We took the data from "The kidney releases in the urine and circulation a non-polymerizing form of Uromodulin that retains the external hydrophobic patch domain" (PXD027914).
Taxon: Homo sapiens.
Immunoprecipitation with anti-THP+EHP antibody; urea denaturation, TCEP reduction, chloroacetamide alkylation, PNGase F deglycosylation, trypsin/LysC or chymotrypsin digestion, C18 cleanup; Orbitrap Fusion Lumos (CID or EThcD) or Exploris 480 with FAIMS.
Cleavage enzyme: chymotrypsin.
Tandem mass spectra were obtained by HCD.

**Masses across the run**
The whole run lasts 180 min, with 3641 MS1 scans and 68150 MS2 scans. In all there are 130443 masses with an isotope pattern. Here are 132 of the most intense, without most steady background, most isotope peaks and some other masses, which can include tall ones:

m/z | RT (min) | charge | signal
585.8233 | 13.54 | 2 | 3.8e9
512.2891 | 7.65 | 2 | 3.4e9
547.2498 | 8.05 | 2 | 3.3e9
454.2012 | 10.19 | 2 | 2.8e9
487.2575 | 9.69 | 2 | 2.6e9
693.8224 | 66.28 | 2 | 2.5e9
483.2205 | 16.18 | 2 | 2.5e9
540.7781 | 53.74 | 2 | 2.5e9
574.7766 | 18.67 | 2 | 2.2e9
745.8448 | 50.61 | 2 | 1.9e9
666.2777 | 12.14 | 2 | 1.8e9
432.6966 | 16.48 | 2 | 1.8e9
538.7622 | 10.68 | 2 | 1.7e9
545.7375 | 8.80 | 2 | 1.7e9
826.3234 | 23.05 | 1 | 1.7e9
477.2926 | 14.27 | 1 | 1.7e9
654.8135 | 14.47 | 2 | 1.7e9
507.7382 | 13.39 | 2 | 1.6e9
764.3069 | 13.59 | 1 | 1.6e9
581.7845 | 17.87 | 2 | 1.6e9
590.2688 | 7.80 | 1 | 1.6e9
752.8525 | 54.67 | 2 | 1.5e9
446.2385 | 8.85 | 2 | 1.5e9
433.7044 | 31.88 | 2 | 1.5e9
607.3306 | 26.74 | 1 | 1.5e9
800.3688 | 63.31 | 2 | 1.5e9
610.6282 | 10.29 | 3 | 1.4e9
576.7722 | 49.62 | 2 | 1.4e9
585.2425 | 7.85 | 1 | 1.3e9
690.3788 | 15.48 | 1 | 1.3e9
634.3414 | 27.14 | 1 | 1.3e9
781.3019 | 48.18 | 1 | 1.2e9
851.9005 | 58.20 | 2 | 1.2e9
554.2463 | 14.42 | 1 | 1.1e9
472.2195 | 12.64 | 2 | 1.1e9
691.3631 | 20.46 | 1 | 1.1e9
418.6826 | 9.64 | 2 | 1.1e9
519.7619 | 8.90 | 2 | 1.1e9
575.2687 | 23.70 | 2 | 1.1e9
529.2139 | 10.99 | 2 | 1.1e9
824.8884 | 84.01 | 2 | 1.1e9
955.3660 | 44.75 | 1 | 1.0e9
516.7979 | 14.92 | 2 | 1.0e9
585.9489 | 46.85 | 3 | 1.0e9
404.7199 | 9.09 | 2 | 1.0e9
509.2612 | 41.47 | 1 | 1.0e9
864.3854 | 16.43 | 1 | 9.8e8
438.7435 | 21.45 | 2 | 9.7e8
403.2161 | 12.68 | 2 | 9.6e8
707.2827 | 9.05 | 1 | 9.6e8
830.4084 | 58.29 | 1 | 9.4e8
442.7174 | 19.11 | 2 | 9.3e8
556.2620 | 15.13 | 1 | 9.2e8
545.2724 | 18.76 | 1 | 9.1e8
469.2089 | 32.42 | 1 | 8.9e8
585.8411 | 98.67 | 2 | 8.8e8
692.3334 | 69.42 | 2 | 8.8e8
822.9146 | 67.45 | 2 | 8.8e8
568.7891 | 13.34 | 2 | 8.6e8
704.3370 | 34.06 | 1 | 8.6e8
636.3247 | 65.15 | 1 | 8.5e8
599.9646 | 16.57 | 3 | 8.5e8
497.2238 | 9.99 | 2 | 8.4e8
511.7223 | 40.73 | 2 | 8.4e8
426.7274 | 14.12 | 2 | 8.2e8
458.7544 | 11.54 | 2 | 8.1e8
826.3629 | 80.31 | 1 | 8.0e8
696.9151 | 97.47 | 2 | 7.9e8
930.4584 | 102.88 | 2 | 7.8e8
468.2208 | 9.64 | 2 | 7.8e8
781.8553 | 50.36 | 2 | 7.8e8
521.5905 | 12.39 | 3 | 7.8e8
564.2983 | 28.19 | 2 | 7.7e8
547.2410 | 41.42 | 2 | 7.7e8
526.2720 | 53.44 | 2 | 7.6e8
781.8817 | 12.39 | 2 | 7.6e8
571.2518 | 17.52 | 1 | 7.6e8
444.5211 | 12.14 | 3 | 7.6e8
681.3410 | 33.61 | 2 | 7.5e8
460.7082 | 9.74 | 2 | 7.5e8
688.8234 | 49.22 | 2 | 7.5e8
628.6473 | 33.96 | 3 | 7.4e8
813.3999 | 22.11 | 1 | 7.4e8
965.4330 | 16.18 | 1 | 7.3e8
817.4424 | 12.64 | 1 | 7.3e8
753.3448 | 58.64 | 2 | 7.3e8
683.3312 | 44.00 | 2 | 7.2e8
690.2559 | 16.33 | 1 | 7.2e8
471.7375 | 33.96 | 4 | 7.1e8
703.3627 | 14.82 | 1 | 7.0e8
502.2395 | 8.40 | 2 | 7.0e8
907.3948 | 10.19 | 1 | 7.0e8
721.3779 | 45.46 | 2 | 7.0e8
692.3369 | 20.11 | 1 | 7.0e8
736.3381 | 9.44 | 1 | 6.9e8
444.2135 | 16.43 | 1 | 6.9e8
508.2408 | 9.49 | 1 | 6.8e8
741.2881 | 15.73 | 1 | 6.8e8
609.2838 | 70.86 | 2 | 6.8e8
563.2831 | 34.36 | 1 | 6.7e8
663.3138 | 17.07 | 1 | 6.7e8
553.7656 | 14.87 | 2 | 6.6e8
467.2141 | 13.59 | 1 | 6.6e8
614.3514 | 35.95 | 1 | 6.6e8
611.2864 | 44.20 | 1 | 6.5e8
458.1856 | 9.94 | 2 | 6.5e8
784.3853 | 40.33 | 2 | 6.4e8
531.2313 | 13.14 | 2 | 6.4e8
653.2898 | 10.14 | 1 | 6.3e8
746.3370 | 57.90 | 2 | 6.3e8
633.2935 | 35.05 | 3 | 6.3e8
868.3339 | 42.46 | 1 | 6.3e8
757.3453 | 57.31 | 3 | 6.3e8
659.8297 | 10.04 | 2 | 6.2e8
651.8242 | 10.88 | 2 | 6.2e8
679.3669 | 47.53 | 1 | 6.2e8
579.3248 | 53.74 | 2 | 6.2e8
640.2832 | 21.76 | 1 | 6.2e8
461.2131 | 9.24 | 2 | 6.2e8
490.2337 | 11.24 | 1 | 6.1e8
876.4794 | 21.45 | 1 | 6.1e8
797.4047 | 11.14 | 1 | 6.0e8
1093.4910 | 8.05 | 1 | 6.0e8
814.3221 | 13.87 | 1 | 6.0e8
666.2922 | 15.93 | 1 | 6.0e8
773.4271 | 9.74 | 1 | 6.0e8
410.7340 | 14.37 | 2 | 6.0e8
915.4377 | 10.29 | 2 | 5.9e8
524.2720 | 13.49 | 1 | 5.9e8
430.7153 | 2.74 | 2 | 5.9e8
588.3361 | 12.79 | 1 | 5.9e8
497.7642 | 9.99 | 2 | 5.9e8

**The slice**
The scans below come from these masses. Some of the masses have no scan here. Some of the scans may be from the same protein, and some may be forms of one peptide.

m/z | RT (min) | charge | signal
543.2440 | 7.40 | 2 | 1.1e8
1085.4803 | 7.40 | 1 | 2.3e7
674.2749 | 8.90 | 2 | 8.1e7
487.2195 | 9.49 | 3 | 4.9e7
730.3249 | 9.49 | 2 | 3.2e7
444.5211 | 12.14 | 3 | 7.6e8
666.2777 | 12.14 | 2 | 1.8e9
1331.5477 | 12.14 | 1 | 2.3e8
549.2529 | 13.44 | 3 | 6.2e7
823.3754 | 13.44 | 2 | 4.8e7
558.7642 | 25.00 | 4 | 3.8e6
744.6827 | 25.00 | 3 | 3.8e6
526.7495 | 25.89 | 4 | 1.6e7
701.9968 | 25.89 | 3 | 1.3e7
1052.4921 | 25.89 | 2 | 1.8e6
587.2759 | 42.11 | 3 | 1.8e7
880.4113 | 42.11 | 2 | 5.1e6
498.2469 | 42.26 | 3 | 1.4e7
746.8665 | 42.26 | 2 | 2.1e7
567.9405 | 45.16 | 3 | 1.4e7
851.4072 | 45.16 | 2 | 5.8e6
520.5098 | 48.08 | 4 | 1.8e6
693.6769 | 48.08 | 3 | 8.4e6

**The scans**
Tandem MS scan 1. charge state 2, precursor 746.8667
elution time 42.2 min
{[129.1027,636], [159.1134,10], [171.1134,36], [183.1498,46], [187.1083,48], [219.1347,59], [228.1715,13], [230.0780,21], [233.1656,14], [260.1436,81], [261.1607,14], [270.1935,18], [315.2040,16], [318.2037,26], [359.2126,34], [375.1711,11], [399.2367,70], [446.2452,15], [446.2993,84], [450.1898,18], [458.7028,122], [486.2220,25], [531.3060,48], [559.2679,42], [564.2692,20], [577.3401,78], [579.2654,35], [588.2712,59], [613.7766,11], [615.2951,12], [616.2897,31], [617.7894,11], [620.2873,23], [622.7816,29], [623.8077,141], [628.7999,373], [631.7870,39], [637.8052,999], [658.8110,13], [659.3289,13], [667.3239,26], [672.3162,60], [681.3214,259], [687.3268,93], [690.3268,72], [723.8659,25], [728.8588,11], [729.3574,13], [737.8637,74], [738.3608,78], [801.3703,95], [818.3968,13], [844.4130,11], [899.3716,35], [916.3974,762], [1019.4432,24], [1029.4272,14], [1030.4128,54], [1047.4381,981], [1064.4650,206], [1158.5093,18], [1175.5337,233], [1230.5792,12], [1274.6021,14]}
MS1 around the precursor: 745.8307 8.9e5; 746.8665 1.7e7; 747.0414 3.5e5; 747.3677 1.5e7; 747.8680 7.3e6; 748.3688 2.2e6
Proposed peptide: RLEC(+57.02)GANDMKVSL
Match confidence: 99%
Protein: Uromodulin (UMOD, P07911)
Peak labels:
| m/z | ion |
|---|---|
| 219.1347 | y(2) |
| 318.2037 | y(3) |
| 446.2993 | y(4) |
| 577.3401 | y(5) |
| 270.1935 | b(2) |
| 399.2367 | b(3) |
| 559.2679 | b(4) |
| 616.2897 | b(5) |
| 687.3268 | b(6) |
| 801.3703 | b(7) |
| 916.3974 | b(8) |
| 458.7028 | b(8)++ |
| 1047.4381 | b(9) |
| 1175.5337 | b(10) |
| 588.2712 | b(10)++ |
| 1274.6021 | b(11) |
| 637.8052 | b(11)++ |
| 681.3214 | b(12)++ |
| 899.3716 | b(8)-NH3 |
| 450.1898 | b(8)-NH3++ |
| 1029.4272 | b(9)-H2O |
| 1030.4128 | b(9)-NH3 |
| 1158.5093 | b(10)-NH3 |
| 579.2654 | b(10)-H2O++ |
| 628.7999 | b(11)-H2O++ |
| 672.3162 | b(12)-H2O++ |
| 659.3289 | a(6) |
| 1019.4432 | a(9) |
| 737.8637 | parent-H2O++ |
| 738.3608 | parent-NH3++ |
| 159.1134 | VS-CO internal |
| 187.1083 | VS internal |
| 228.1715 | KV internal |
| 230.0780 | ND internal |
| 260.1436 | MK internal |
| 315.2040 | KVS internal |
| 359.2126 | MKV internal |
| 375.1711 | DMK internal |
| 446.2452 | MKVS internal |

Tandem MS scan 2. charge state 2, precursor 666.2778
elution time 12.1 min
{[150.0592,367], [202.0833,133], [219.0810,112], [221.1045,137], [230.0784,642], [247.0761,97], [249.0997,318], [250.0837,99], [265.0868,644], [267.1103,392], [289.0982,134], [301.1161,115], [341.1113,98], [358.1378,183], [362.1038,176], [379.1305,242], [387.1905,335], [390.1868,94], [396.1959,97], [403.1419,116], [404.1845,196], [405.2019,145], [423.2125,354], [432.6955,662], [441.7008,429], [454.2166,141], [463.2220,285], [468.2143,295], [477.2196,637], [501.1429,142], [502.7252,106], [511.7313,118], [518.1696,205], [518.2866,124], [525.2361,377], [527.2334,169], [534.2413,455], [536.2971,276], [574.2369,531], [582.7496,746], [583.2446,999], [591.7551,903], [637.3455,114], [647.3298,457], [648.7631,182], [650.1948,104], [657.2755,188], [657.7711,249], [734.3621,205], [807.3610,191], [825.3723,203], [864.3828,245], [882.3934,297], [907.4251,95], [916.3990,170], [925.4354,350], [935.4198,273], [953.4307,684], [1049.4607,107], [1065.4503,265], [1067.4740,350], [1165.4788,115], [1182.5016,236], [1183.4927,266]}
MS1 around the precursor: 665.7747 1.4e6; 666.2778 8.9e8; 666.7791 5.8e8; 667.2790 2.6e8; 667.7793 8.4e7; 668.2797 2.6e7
Proposed peptide: EHRLEC(+57.02)GANDM
Match confidence: 99%
Protein: Uromodulin (UMOD, P07911)
Peak labels:
| m/z | ion |
|---|---|
| 150.0592 | y(1) |
| 265.0868 | y(2) |
| 379.1305 | y(3) |
| 1065.4503 | y(9) |
| 267.1103 | b(2) |
| 423.2125 | b(3) |
| 536.2971 | b(4) |
| 825.3723 | b(6) |
| 882.3934 | b(7) |
| 441.7008 | b(7)++ |
| 953.4307 | b(8) |
| 477.2196 | b(8)++ |
| 1067.4740 | b(9) |
| 534.2413 | b(9)++ |
| 1182.5016 | b(10) |
| 591.7551 | b(10)++ |
| 247.0761 | y(2)-H2O |
| 362.1038 | y(3)-NH3 |
| 650.1948 | y(6)-NH3 |
| 249.0997 | b(2)-H2O |
| 405.2019 | b(3)-H2O |
| 518.2866 | b(4)-H2O |
| 647.3298 | b(5)-H2O |
| 807.3610 | b(6)-H2O |
| 404.1845 | b(6)-H2O++ |
| 864.3828 | b(7)-H2O |
| 432.6955 | b(7)-H2O++ |
| 935.4198 | b(8)-H2O |
| 468.2143 | b(8)-H2O++ |
| 1049.4607 | b(9)-H2O |
| 525.2361 | b(9)-H2O++ |
| 1165.4788 | b(10)-NH3 |
| 582.7496 | b(10)-H2O++ |
| 583.2446 | b(10)-NH3++ |
| 925.4354 | a(8) |
| 657.2755 | parent-H2O++ |
| 657.7711 | parent-NH3++ |
| 202.0833 | ND-CO internal |
| 230.0784 | ND internal |
| 289.0982 | C(+57.02)GA internal |
| 301.1161 | AND internal |
| 358.1378 | GAND internal |
| 403.1419 | C(+57.02)GAN internal |

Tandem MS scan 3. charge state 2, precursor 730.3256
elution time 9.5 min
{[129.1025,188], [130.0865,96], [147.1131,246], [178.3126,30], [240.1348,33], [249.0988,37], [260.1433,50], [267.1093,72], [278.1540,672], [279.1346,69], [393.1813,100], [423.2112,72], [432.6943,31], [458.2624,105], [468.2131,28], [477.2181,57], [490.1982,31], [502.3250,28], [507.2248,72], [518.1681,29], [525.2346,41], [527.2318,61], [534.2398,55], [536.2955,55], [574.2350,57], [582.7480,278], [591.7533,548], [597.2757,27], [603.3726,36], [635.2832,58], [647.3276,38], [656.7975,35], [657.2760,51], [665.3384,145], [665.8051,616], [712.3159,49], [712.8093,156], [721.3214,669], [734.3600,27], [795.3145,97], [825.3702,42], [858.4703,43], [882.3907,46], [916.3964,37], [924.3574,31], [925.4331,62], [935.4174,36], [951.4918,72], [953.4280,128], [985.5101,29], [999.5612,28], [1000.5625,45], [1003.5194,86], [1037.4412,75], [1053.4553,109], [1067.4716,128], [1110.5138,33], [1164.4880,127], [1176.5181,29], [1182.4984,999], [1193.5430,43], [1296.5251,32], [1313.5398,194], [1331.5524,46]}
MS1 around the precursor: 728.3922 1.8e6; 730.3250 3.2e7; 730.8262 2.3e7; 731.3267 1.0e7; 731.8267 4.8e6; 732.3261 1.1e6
Compared with scan 2, the neutral mass is about 128.10 Da heavier. Recurring here: scan 2's b(6), b(7), b(8), b(8)++, b(9), b(9)++, b(10) and b(10)++. Shifted by that mass: that scan's y(1) to 278.1540 (y(2) here), y(2) to 393.1813 (y(3) here), y(3) to 507.2248 (y(4) here), y(9) to 1193.5430 (y(10) here).
Proposed peptide: EHRLEC(+57.02)GANDMK
Match confidence: 99%
Protein: Uromodulin (UMOD, P07911)
Peak labels:
| m/z | ion |
|---|---|
| 147.1131 | y(1) |
| 278.1540 | y(2) |
| 393.1813 | y(3) |
| 507.2248 | y(4) |
| 635.2832 | y(6) |
| 795.3145 | y(7) |
| 924.3574 | y(8) |
| 1037.4412 | y(9) |
| 1193.5430 | y(10) |
| 597.2757 | y(10)++ |
| 665.8051 | y(11)++ |
| 267.1093 | b(2) |
| 423.2112 | b(3) |
| 536.2955 | b(4) |
| 665.3384 | b(5) |
| 825.3702 | b(6) |
| 882.3907 | b(7) |
| 953.4280 | b(8) |
| 477.2181 | b(8)++ |
| 1067.4716 | b(9) |
| 534.2398 | b(9)++ |
| 1182.4984 | b(10) |
| 591.7533 | b(10)++ |
| 1313.5398 | b(11) |
| 657.2760 | b(11)++ |
| 129.1025 | y(1)-H2O |
| 130.0865 | y(1)-NH3 |
| 260.1433 | y(2)-H2O |
| 490.1982 | y(4)-NH3 |
| 1176.5181 | y(10)-NH3 |
| 656.7975 | y(11)-H2O++ |
| 249.0988 | b(2)-H2O |
| 647.3276 | b(5)-H2O |
| 432.6943 | b(7)-H2O++ |
| 935.4174 | b(8)-H2O |
| 468.2131 | b(8)-H2O++ |
| 525.2346 | b(9)-H2O++ |
| 1164.4880 | b(10)-H2O |
| 582.7480 | b(10)-H2O++ |
| 925.4331 | a(8) |
| 721.3214 | parent-H2O++ |

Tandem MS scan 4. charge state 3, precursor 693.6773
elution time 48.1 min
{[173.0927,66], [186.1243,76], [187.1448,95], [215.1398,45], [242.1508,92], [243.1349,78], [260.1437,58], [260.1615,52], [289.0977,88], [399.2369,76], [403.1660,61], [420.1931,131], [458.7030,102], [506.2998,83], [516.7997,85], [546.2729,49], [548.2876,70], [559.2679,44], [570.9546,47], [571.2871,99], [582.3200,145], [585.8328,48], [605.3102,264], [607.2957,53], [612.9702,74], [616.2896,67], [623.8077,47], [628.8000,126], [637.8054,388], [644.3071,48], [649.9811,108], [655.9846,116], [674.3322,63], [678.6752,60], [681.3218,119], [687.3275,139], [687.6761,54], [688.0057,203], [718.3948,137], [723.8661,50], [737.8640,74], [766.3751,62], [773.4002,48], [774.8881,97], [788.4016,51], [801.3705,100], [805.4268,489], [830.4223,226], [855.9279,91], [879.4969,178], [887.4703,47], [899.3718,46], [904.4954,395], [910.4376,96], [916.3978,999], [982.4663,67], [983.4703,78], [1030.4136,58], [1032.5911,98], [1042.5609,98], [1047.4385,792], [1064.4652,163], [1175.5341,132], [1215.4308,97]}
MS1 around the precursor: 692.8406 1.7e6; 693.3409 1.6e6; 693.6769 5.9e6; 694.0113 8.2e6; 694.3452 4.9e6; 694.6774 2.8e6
Compared with scan 1, the neutral mass is about 586.29 Da heavier. Recurring here: scan 1's b(6), b(7), b(8), b(8)++, b(9), b(10), b(11)++ and b(12)++. Shifted by that mass: that scan's y(2) to 805.4268 (y(7) here), y(3) to 904.4954 (y(8) here), y(4) to 1032.5911 (y(9) here).
Proposed peptide: RLEC(+57.02)GANDMKVSLGKC(+57.02)QL
Match confidence: 99%
Protein: Uromodulin (UMOD, P07911)
Peak labels:
| m/z | ion |
|---|---|
| 260.1615 | y(2) |
| 420.1931 | y(3) |
| 548.2876 | y(4) |
| 605.3102 | y(5) |
| 718.3948 | y(6) |
| 805.4268 | y(7) |
| 904.4954 | y(8) |
| 1032.5911 | y(9) |
| 516.7997 | y(9)++ |
| 582.3200 | y(10)++ |
| 399.2369 | b(3) |
| 559.2679 | b(4) |
| 616.2896 | b(5) |
| 687.3275 | b(6) |
| 801.3705 | b(7) |
| 916.3978 | b(8) |
| 458.7030 | b(8)++ |
| 1047.4385 | b(9) |
| 1175.5341 | b(10) |
| 637.8054 | b(11)++ |
| 681.3218 | b(12)++ |
| 737.8640 | b(13)++ |
| 766.3751 | b(14)++ |
| 830.4223 | b(15)++ |
| 910.4376 | b(16)++ |
| 242.1508 | y(2)-H2O |
| 243.1349 | y(2)-NH3 |
| 403.1660 | y(3)-NH3 |
| 788.4016 | y(7)-NH3 |
| 887.4703 | y(8)-NH3 |
| 723.8661 | y(13)-NH3++ |
| 899.3718 | b(8)-NH3 |
| 1030.4136 | b(9)-NH3 |
| 628.8000 | b(11)-H2O++ |
| 687.6761 | parent-H2O+++ |
| 688.0057 | parent-NH3+++ |
| 186.1243 | GK internal |
| 260.1437 | MK internal |
| 289.0977 | C(+57.02)Q internal |

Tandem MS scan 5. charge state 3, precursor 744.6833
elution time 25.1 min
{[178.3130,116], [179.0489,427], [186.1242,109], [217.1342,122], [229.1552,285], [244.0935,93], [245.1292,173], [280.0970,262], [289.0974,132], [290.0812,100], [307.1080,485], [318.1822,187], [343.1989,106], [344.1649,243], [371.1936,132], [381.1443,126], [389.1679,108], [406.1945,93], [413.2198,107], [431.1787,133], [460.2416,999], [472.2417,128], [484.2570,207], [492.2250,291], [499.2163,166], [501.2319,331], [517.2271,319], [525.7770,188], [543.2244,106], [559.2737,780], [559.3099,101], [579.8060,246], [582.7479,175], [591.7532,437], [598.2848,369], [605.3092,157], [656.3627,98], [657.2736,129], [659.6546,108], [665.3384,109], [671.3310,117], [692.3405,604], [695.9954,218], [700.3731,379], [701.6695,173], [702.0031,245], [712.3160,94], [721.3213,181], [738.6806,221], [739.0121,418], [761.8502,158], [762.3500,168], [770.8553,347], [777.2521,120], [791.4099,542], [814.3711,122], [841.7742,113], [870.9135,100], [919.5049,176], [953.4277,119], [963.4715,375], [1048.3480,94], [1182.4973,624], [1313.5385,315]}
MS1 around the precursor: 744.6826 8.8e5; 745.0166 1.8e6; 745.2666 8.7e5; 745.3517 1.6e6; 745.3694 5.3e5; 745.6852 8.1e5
Against scan 3, the neutral mass is about 772.39 Da heavier. Recurring here: scan 3's b(5), b(8), b(10), b(10)++, b(11) and b(11)++. Shifted by that mass: that scan's y(1) to 919.5049 (y(8) here).
Proposed peptide: EHRLEC(+57.02)GANDMKVSLGKC(+57.02)Q
Match confidence: 99%
Protein: Uromodulin (UMOD, P07911)
Peak labels:
| m/z | ion |
|---|---|
| 307.1080 | y(2) |
| 492.2250 | y(4) |
| 605.3092 | y(5) |
| 692.3405 | y(6) |
| 791.4099 | y(7) |
| 919.5049 | y(8) |
| 525.7770 | y(9)++ |
| 701.6695 | y(18)+++ |
| 665.3384 | b(5) |
| 953.4277 | b(8) |
| 1182.4973 | b(10) |
| 591.7532 | b(10)++ |
| 1313.5385 | b(11) |
| 657.2736 | b(11)++ |
| 721.3213 | b(12)++ |
| 770.8553 | b(13)++ |
| 814.3711 | b(14)++ |
| 870.9135 | b(15)++ |
| 963.4715 | b(17)++ |
| 289.0974 | y(2)-H2O |
| 290.0812 | y(2)-NH3 |
| 582.7479 | b(10)-H2O++ |
| 712.3160 | b(12)-H2O++ |
| 761.8502 | b(13)-H2O++ |
| 738.6806 | parent-H2O+++ |
| 739.0121 | parent-NH3+++ |
| 186.1242 | GK internal |
| 702.0031 | y(18)+++ iso1 |
| 762.3500 | b(13)-H2O++ iso1 |

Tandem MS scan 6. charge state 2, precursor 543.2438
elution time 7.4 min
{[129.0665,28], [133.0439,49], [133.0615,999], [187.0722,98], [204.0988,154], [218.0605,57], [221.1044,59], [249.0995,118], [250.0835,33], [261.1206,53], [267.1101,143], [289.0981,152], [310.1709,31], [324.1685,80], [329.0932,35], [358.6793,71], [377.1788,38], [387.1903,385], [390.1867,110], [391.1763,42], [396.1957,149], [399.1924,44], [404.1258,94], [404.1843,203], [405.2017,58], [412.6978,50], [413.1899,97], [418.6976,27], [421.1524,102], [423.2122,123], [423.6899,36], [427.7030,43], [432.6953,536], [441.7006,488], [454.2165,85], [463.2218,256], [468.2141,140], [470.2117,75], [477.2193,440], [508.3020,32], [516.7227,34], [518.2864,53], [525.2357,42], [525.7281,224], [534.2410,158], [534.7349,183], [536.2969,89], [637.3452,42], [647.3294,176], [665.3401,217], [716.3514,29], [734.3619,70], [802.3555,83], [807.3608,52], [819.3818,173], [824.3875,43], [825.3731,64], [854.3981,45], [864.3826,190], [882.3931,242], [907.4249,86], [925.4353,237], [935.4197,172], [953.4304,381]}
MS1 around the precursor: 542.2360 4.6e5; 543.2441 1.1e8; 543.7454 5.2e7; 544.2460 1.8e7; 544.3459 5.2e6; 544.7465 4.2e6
Relative to scan 2, this peptide measures about 246.07 Da lighter. Shared peaks include that scan's b(2), b(3), b(4), b(6), b(7), b(7)++, b(8) and b(8)++. Moved by the same mass: scan 2's y(3) to 133.0615 (y(1) here), y(9) to 819.3818 (y(7) here).
Proposed peptide: EHRLEC(+57.02)GAN
Match confidence: 99%
Protein: Uromodulin (UMOD, P07911)
Peak labels:
| m/z | ion |
|---|---|
| 133.0615 | y(1) |
| 204.0988 | y(2) |
| 261.1206 | y(3) |
| 421.1524 | y(4) |
| 819.3818 | y(7) |
| 267.1101 | b(2) |
| 423.2122 | b(3) |
| 536.2969 | b(4) |
| 665.3401 | b(5) |
| 825.3731 | b(6) |
| 413.1899 | b(6)++ |
| 882.3931 | b(7) |
| 441.7006 | b(7)++ |
| 953.4304 | b(8) |
| 477.2193 | b(8)++ |
| 187.0722 | y(2)-NH3 |
| 404.1258 | y(4)-NH3 |
| 802.3555 | y(7)-NH3 |
| 470.2117 | y(8)-NH3++ |
| 249.0995 | b(2)-H2O |
| 405.2017 | b(3)-H2O |
| 518.2864 | b(4)-H2O |
| 647.3294 | b(5)-H2O |
| 324.1685 | b(5)-H2O++ |
| 807.3608 | b(6)-H2O |
| 404.1843 | b(6)-H2O++ |
| 864.3826 | b(7)-H2O |
| 432.6953 | b(7)-H2O++ |
| 935.4197 | b(8)-H2O |
| 468.2141 | b(8)-H2O++ |
| 508.3020 | a(4) |
| 637.3452 | a(5) |
| 854.3981 | a(7) |
| 925.4353 | a(8) |
| 534.2410 | parent-H2O++ |
| 534.7349 | parent-NH3++ |
| 129.0665 | GA internal |
| 218.0605 | C(+57.02)G internal |
| 289.0981 | C(+57.02)GA internal |
| 133.0439 | imm C(cam) |

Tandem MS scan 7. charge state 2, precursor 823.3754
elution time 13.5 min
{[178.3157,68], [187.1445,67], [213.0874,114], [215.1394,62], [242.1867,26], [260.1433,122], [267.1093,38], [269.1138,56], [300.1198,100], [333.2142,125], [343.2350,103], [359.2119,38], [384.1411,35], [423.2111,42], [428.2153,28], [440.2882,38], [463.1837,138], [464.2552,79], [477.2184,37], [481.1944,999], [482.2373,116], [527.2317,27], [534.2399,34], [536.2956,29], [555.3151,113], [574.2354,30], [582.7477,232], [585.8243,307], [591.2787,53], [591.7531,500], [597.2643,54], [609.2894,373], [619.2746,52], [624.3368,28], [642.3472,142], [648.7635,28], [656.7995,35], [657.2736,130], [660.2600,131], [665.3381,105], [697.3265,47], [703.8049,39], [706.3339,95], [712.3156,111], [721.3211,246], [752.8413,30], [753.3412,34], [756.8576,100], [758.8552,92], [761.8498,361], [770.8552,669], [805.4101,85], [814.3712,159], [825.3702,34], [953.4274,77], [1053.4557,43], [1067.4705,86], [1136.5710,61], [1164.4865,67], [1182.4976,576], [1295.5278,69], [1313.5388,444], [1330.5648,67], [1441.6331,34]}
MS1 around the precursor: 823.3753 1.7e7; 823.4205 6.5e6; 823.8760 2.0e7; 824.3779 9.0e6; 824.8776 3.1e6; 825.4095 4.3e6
Against scan 3, the neutral mass is about 186.10 Da heavier. Recurring here: scan 3's b(8), b(8)++, b(9), b(9)++, b(10), b(10)++, b(11) and b(11)++. Moved by the same mass, divided by the ion's charge: scan 3's y(1) to 333.2142 (y(3) here), y(2) to 464.2552 (y(4) here), y(11)++ to 758.8552 (y(13)++ here).
Proposed peptide: EHRLEC(+57.02)GANDMKVS
Match confidence: 99%
Protein: Uromodulin (UMOD, P07911)
Peak labels:
| m/z | ion |
|---|---|
| 333.2142 | y(3) |
| 464.2552 | y(4) |
| 758.8552 | y(13)++ |
| 267.1093 | b(2) |
| 423.2111 | b(3) |
| 536.2956 | b(4) |
| 665.3381 | b(5) |
| 825.3702 | b(6) |
| 953.4274 | b(8) |
| 477.2184 | b(8)++ |
| 1067.4705 | b(9) |
| 534.2399 | b(9)++ |
| 1182.4976 | b(10) |
| 591.7531 | b(10)++ |
| 1313.5388 | b(11) |
| 657.2736 | b(11)++ |
| 1441.6331 | b(12) |
| 721.3211 | b(12)++ |
| 770.8552 | b(13)++ |
| 1164.4865 | b(10)-H2O |
| 582.7477 | b(10)-H2O++ |
| 1295.5278 | b(11)-H2O |
| 648.7635 | b(11)-NH3++ |
| 712.3156 | b(12)-H2O++ |
| 761.8498 | b(13)-H2O++ |
| 814.3712 | parent-H2O++ |
| 260.1433 | MK internal |
| 359.2119 | MKV internal |

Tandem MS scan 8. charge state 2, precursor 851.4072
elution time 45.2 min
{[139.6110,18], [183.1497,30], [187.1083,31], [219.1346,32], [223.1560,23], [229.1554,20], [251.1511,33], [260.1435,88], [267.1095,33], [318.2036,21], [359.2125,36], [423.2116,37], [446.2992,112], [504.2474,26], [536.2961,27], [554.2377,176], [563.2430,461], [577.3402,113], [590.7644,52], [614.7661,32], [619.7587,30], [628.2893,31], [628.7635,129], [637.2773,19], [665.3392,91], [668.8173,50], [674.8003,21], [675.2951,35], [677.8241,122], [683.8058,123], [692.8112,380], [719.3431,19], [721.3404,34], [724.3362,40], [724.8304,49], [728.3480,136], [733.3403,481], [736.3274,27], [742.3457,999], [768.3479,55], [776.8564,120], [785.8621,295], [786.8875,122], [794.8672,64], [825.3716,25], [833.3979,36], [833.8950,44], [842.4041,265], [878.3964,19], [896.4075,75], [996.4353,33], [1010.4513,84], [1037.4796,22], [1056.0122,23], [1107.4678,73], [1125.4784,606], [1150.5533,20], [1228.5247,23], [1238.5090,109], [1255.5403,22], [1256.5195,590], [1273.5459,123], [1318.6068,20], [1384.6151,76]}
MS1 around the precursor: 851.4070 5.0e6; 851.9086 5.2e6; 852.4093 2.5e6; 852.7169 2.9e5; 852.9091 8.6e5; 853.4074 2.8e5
Relative to scan 7, the neutral mass is about 56.06 Da heavier. Recurring here: that scan's b(2), b(3), b(4) and b(5). Shifted by that mass, divided by the ion's charge: scan 7's y(13)++ to 786.8875 (y(14)++ here).
Proposed peptide: EHRLECGANDMKVSL
Match confidence: 99%
Protein: Uromodulin (UMOD, P07911)
Peak labels:
| m/z | ion |
|---|---|
| 219.1346 | y(2) |
| 318.2036 | y(3) |
| 446.2992 | y(4) |
| 577.3402 | y(5) |
| 1037.4796 | y(10) |
| 786.8875 | y(14)++ |
| 267.1095 | b(2) |
| 423.2116 | b(3) |
| 536.2961 | b(4) |
| 665.3392 | b(5) |
| 768.3479 | b(6) |
| 825.3716 | b(7) |
| 896.4075 | b(8) |
| 1010.4513 | b(9) |
| 1125.4784 | b(10) |
| 563.2430 | b(10)++ |
| 1256.5195 | b(11) |
| 628.7635 | b(11)++ |
| 1384.6151 | b(12) |
| 692.8112 | b(12)++ |
| 742.3457 | b(13)++ |
| 785.8621 | b(14)++ |
| 878.3964 | b(8)-H2O |
| 1107.4678 | b(10)-H2O |
| 554.2377 | b(10)-H2O++ |
| 1238.5090 | b(11)-H2O |
| 619.7587 | b(11)-H2O++ |
| 683.8058 | b(12)-H2O++ |
| 733.3403 | b(13)-H2O++ |
| 776.8564 | b(14)-H2O++ |
| 1228.5247 | a(11) |
| 842.4041 | parent-H2O++ |
| 187.1083 | VS internal |
| 260.1435 | MK internal |
| 359.2125 | MKV internal |

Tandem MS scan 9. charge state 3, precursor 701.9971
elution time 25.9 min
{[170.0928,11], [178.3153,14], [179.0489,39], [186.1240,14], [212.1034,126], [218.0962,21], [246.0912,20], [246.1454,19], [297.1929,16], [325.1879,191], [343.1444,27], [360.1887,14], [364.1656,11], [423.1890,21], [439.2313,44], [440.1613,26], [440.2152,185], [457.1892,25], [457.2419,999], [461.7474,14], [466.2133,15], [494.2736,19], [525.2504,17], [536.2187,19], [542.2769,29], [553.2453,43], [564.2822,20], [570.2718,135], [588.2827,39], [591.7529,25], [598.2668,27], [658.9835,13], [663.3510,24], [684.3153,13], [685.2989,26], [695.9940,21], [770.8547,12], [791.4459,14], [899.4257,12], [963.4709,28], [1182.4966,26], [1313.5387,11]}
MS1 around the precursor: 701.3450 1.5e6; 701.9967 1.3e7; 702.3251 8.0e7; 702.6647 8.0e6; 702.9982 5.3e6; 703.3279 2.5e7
Compared with scan 5, this peptide measures about 128.06 Da lighter. Recurring here: that scan's b(10), b(10)++, b(11), b(13)++ and b(17)++. Moved by the same mass: scan 5's y(2) to 179.0489 (y(1) here), y(4) to 364.1656 (y(3) here), y(6) to 564.2822 (y(5) here), y(7) to 663.3510 (y(6) here), y(8) to 791.4459 (y(7) here).
Proposed peptide: EHRLEC(+57.02)GANDMKVSLGKC(+57.02)
Match confidence: 90%
Protein: Uromodulin (UMOD, P07911)
Peak labels:
| m/z | ion |
|---|---|
| 179.0489 | y(1) |
| 364.1656 | y(3) |
| 564.2822 | y(5) |
| 663.3510 | y(6) |
| 791.4459 | y(7) |
| 461.7474 | y(8)++ |
| 658.9835 | y(17)+++ |
| 1182.4966 | b(10) |
| 591.7529 | b(10)++ |
| 1313.5387 | b(11) |
| 770.8547 | b(13)++ |
| 899.4257 | b(16)++ |
| 963.4709 | b(17)++ |
| 695.9940 | parent-H2O+++ |

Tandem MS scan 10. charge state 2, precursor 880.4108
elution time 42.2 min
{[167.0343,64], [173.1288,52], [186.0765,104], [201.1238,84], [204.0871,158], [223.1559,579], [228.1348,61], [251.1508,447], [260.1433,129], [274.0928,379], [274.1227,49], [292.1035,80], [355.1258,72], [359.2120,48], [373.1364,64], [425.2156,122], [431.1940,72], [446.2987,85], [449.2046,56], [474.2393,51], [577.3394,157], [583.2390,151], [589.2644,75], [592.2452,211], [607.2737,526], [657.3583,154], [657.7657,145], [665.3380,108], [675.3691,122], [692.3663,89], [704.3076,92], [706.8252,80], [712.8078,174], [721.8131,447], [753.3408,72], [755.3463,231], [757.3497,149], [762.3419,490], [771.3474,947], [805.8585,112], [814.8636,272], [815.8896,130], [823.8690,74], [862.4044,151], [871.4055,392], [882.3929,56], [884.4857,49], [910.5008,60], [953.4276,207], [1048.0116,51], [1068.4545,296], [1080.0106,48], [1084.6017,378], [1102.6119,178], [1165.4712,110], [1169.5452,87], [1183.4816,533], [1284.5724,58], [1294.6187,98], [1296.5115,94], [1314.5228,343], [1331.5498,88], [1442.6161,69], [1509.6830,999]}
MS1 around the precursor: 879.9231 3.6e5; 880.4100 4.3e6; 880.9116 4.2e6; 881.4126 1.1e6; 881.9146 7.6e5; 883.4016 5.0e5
Against scan 8, this peptide measures about 58.01 Da heavier. Shared peaks include scan 8's b(5), y(4) and y(5). Shifted by that mass, divided by the ion's charge: scan 8's b(9) to 1068.4545, b(10) to 1183.4816, b(10)++ to 592.2452, b(11) to 1314.5228, b(11)++ to 657.7657.
Proposed peptide: EHRLEC(+57.02)GAN(+0.98)DMKVSL
Match confidence: 99%
Protein: Uromodulin (UMOD, P07911)
Peak labels:
| m/z | ion |
|---|---|
| 446.2987 | y(4) |
| 577.3394 | y(5) |
| 692.3663 | y(6) |
| 815.8896 | y(14)++ |
| 665.3380 | b(5) |
| 882.3929 | b(7) |
| 953.4276 | b(8) |
| 1068.4545 | b(9) |
| 1183.4816 | b(10) |
| 592.2452 | b(10)++ |
| 1314.5228 | b(11) |
| 657.7657 | b(11)++ |
| 1442.6161 | b(12) |
| 721.8131 | b(12)++ |
| 771.3474 | b(13)++ |
| 814.8636 | b(14)++ |
| 201.1238 | y(2)-H2O |
| 1165.4712 | b(10)-H2O |
| 583.2390 | b(10)-H2O++ |
| 1296.5115 | b(11)-H2O |
| 712.8078 | b(12)-H2O++ |
| 762.3419 | b(13)-H2O++ |
| 805.8585 | b(14)-H2O++ |
| 871.4055 | parent-H2O++ |
| 260.1433 | MK internal |
| 359.2120 | MKV internal |
| 474.2393 | DMKV internal |

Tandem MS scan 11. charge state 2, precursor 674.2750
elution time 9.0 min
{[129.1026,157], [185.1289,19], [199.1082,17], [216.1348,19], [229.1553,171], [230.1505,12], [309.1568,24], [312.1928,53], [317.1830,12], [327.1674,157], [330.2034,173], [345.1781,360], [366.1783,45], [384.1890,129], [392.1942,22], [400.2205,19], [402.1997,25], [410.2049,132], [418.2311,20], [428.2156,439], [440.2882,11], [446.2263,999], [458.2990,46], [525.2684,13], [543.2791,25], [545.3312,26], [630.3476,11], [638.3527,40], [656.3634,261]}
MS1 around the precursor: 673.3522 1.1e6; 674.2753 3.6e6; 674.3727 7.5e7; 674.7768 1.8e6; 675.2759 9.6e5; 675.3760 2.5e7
Proposed peptide: not identified

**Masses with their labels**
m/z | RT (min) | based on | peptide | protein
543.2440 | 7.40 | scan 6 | EHRLEC(+57.02)GAN | UMOD
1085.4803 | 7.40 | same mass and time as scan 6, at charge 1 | EHRLEC(+57.02)GAN | UMOD
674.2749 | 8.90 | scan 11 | unlabelled | -
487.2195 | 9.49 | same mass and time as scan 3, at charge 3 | EHRLEC(+57.02)GANDMK | UMOD
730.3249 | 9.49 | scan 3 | EHRLEC(+57.02)GANDMK | UMOD
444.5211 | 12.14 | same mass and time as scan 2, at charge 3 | EHRLEC(+57.02)GANDM | UMOD
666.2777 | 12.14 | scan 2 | EHRLEC(+57.02)GANDM | UMOD
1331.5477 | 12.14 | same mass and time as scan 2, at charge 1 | EHRLEC(+57.02)GANDM | UMOD
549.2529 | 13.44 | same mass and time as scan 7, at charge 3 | EHRLEC(+57.02)GANDMKVS | UMOD
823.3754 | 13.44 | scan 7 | EHRLEC(+57.02)GANDMKVS | UMOD
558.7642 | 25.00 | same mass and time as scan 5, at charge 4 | EHRLEC(+57.02)GANDMKVSLGKC(+57.02)Q | UMOD
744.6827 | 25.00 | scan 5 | EHRLEC(+57.02)GANDMKVSLGKC(+57.02)Q | UMOD
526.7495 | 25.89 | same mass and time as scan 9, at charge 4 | EHRLEC(+57.02)GANDMKVSLGKC(+57.02) | UMOD
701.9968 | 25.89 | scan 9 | EHRLEC(+57.02)GANDMKVSLGKC(+57.02) | UMOD
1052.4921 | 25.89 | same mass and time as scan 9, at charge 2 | EHRLEC(+57.02)GANDMKVSLGKC(+57.02) | UMOD
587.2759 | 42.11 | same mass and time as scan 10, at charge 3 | EHRLEC(+57.02)GAN(+0.98)DMKVSL | UMOD
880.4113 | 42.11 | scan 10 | EHRLEC(+57.02)GAN(+0.98)DMKVSL | UMOD
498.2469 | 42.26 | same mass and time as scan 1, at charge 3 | RLEC(+57.02)GANDMKVSL | UMOD
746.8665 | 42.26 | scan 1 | RLEC(+57.02)GANDMKVSL | UMOD
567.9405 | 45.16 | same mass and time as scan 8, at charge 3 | EHRLECGANDMKVSL | UMOD
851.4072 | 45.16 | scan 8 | EHRLECGANDMKVSL | UMOD
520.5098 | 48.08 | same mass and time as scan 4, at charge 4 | RLEC(+57.02)GANDMKVSLGKC(+57.02)QL | UMOD
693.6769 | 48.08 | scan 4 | RLEC(+57.02)GANDMKVSLGKC(+57.02)QL | UMOD

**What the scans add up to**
- Scans 1, 2, 3, 4, 5, 6, 7, 8, 9 and 10: 9 peptides of Uromodulin (UMOD, P07911). These scans cover residues 330-349 of its 640 residues.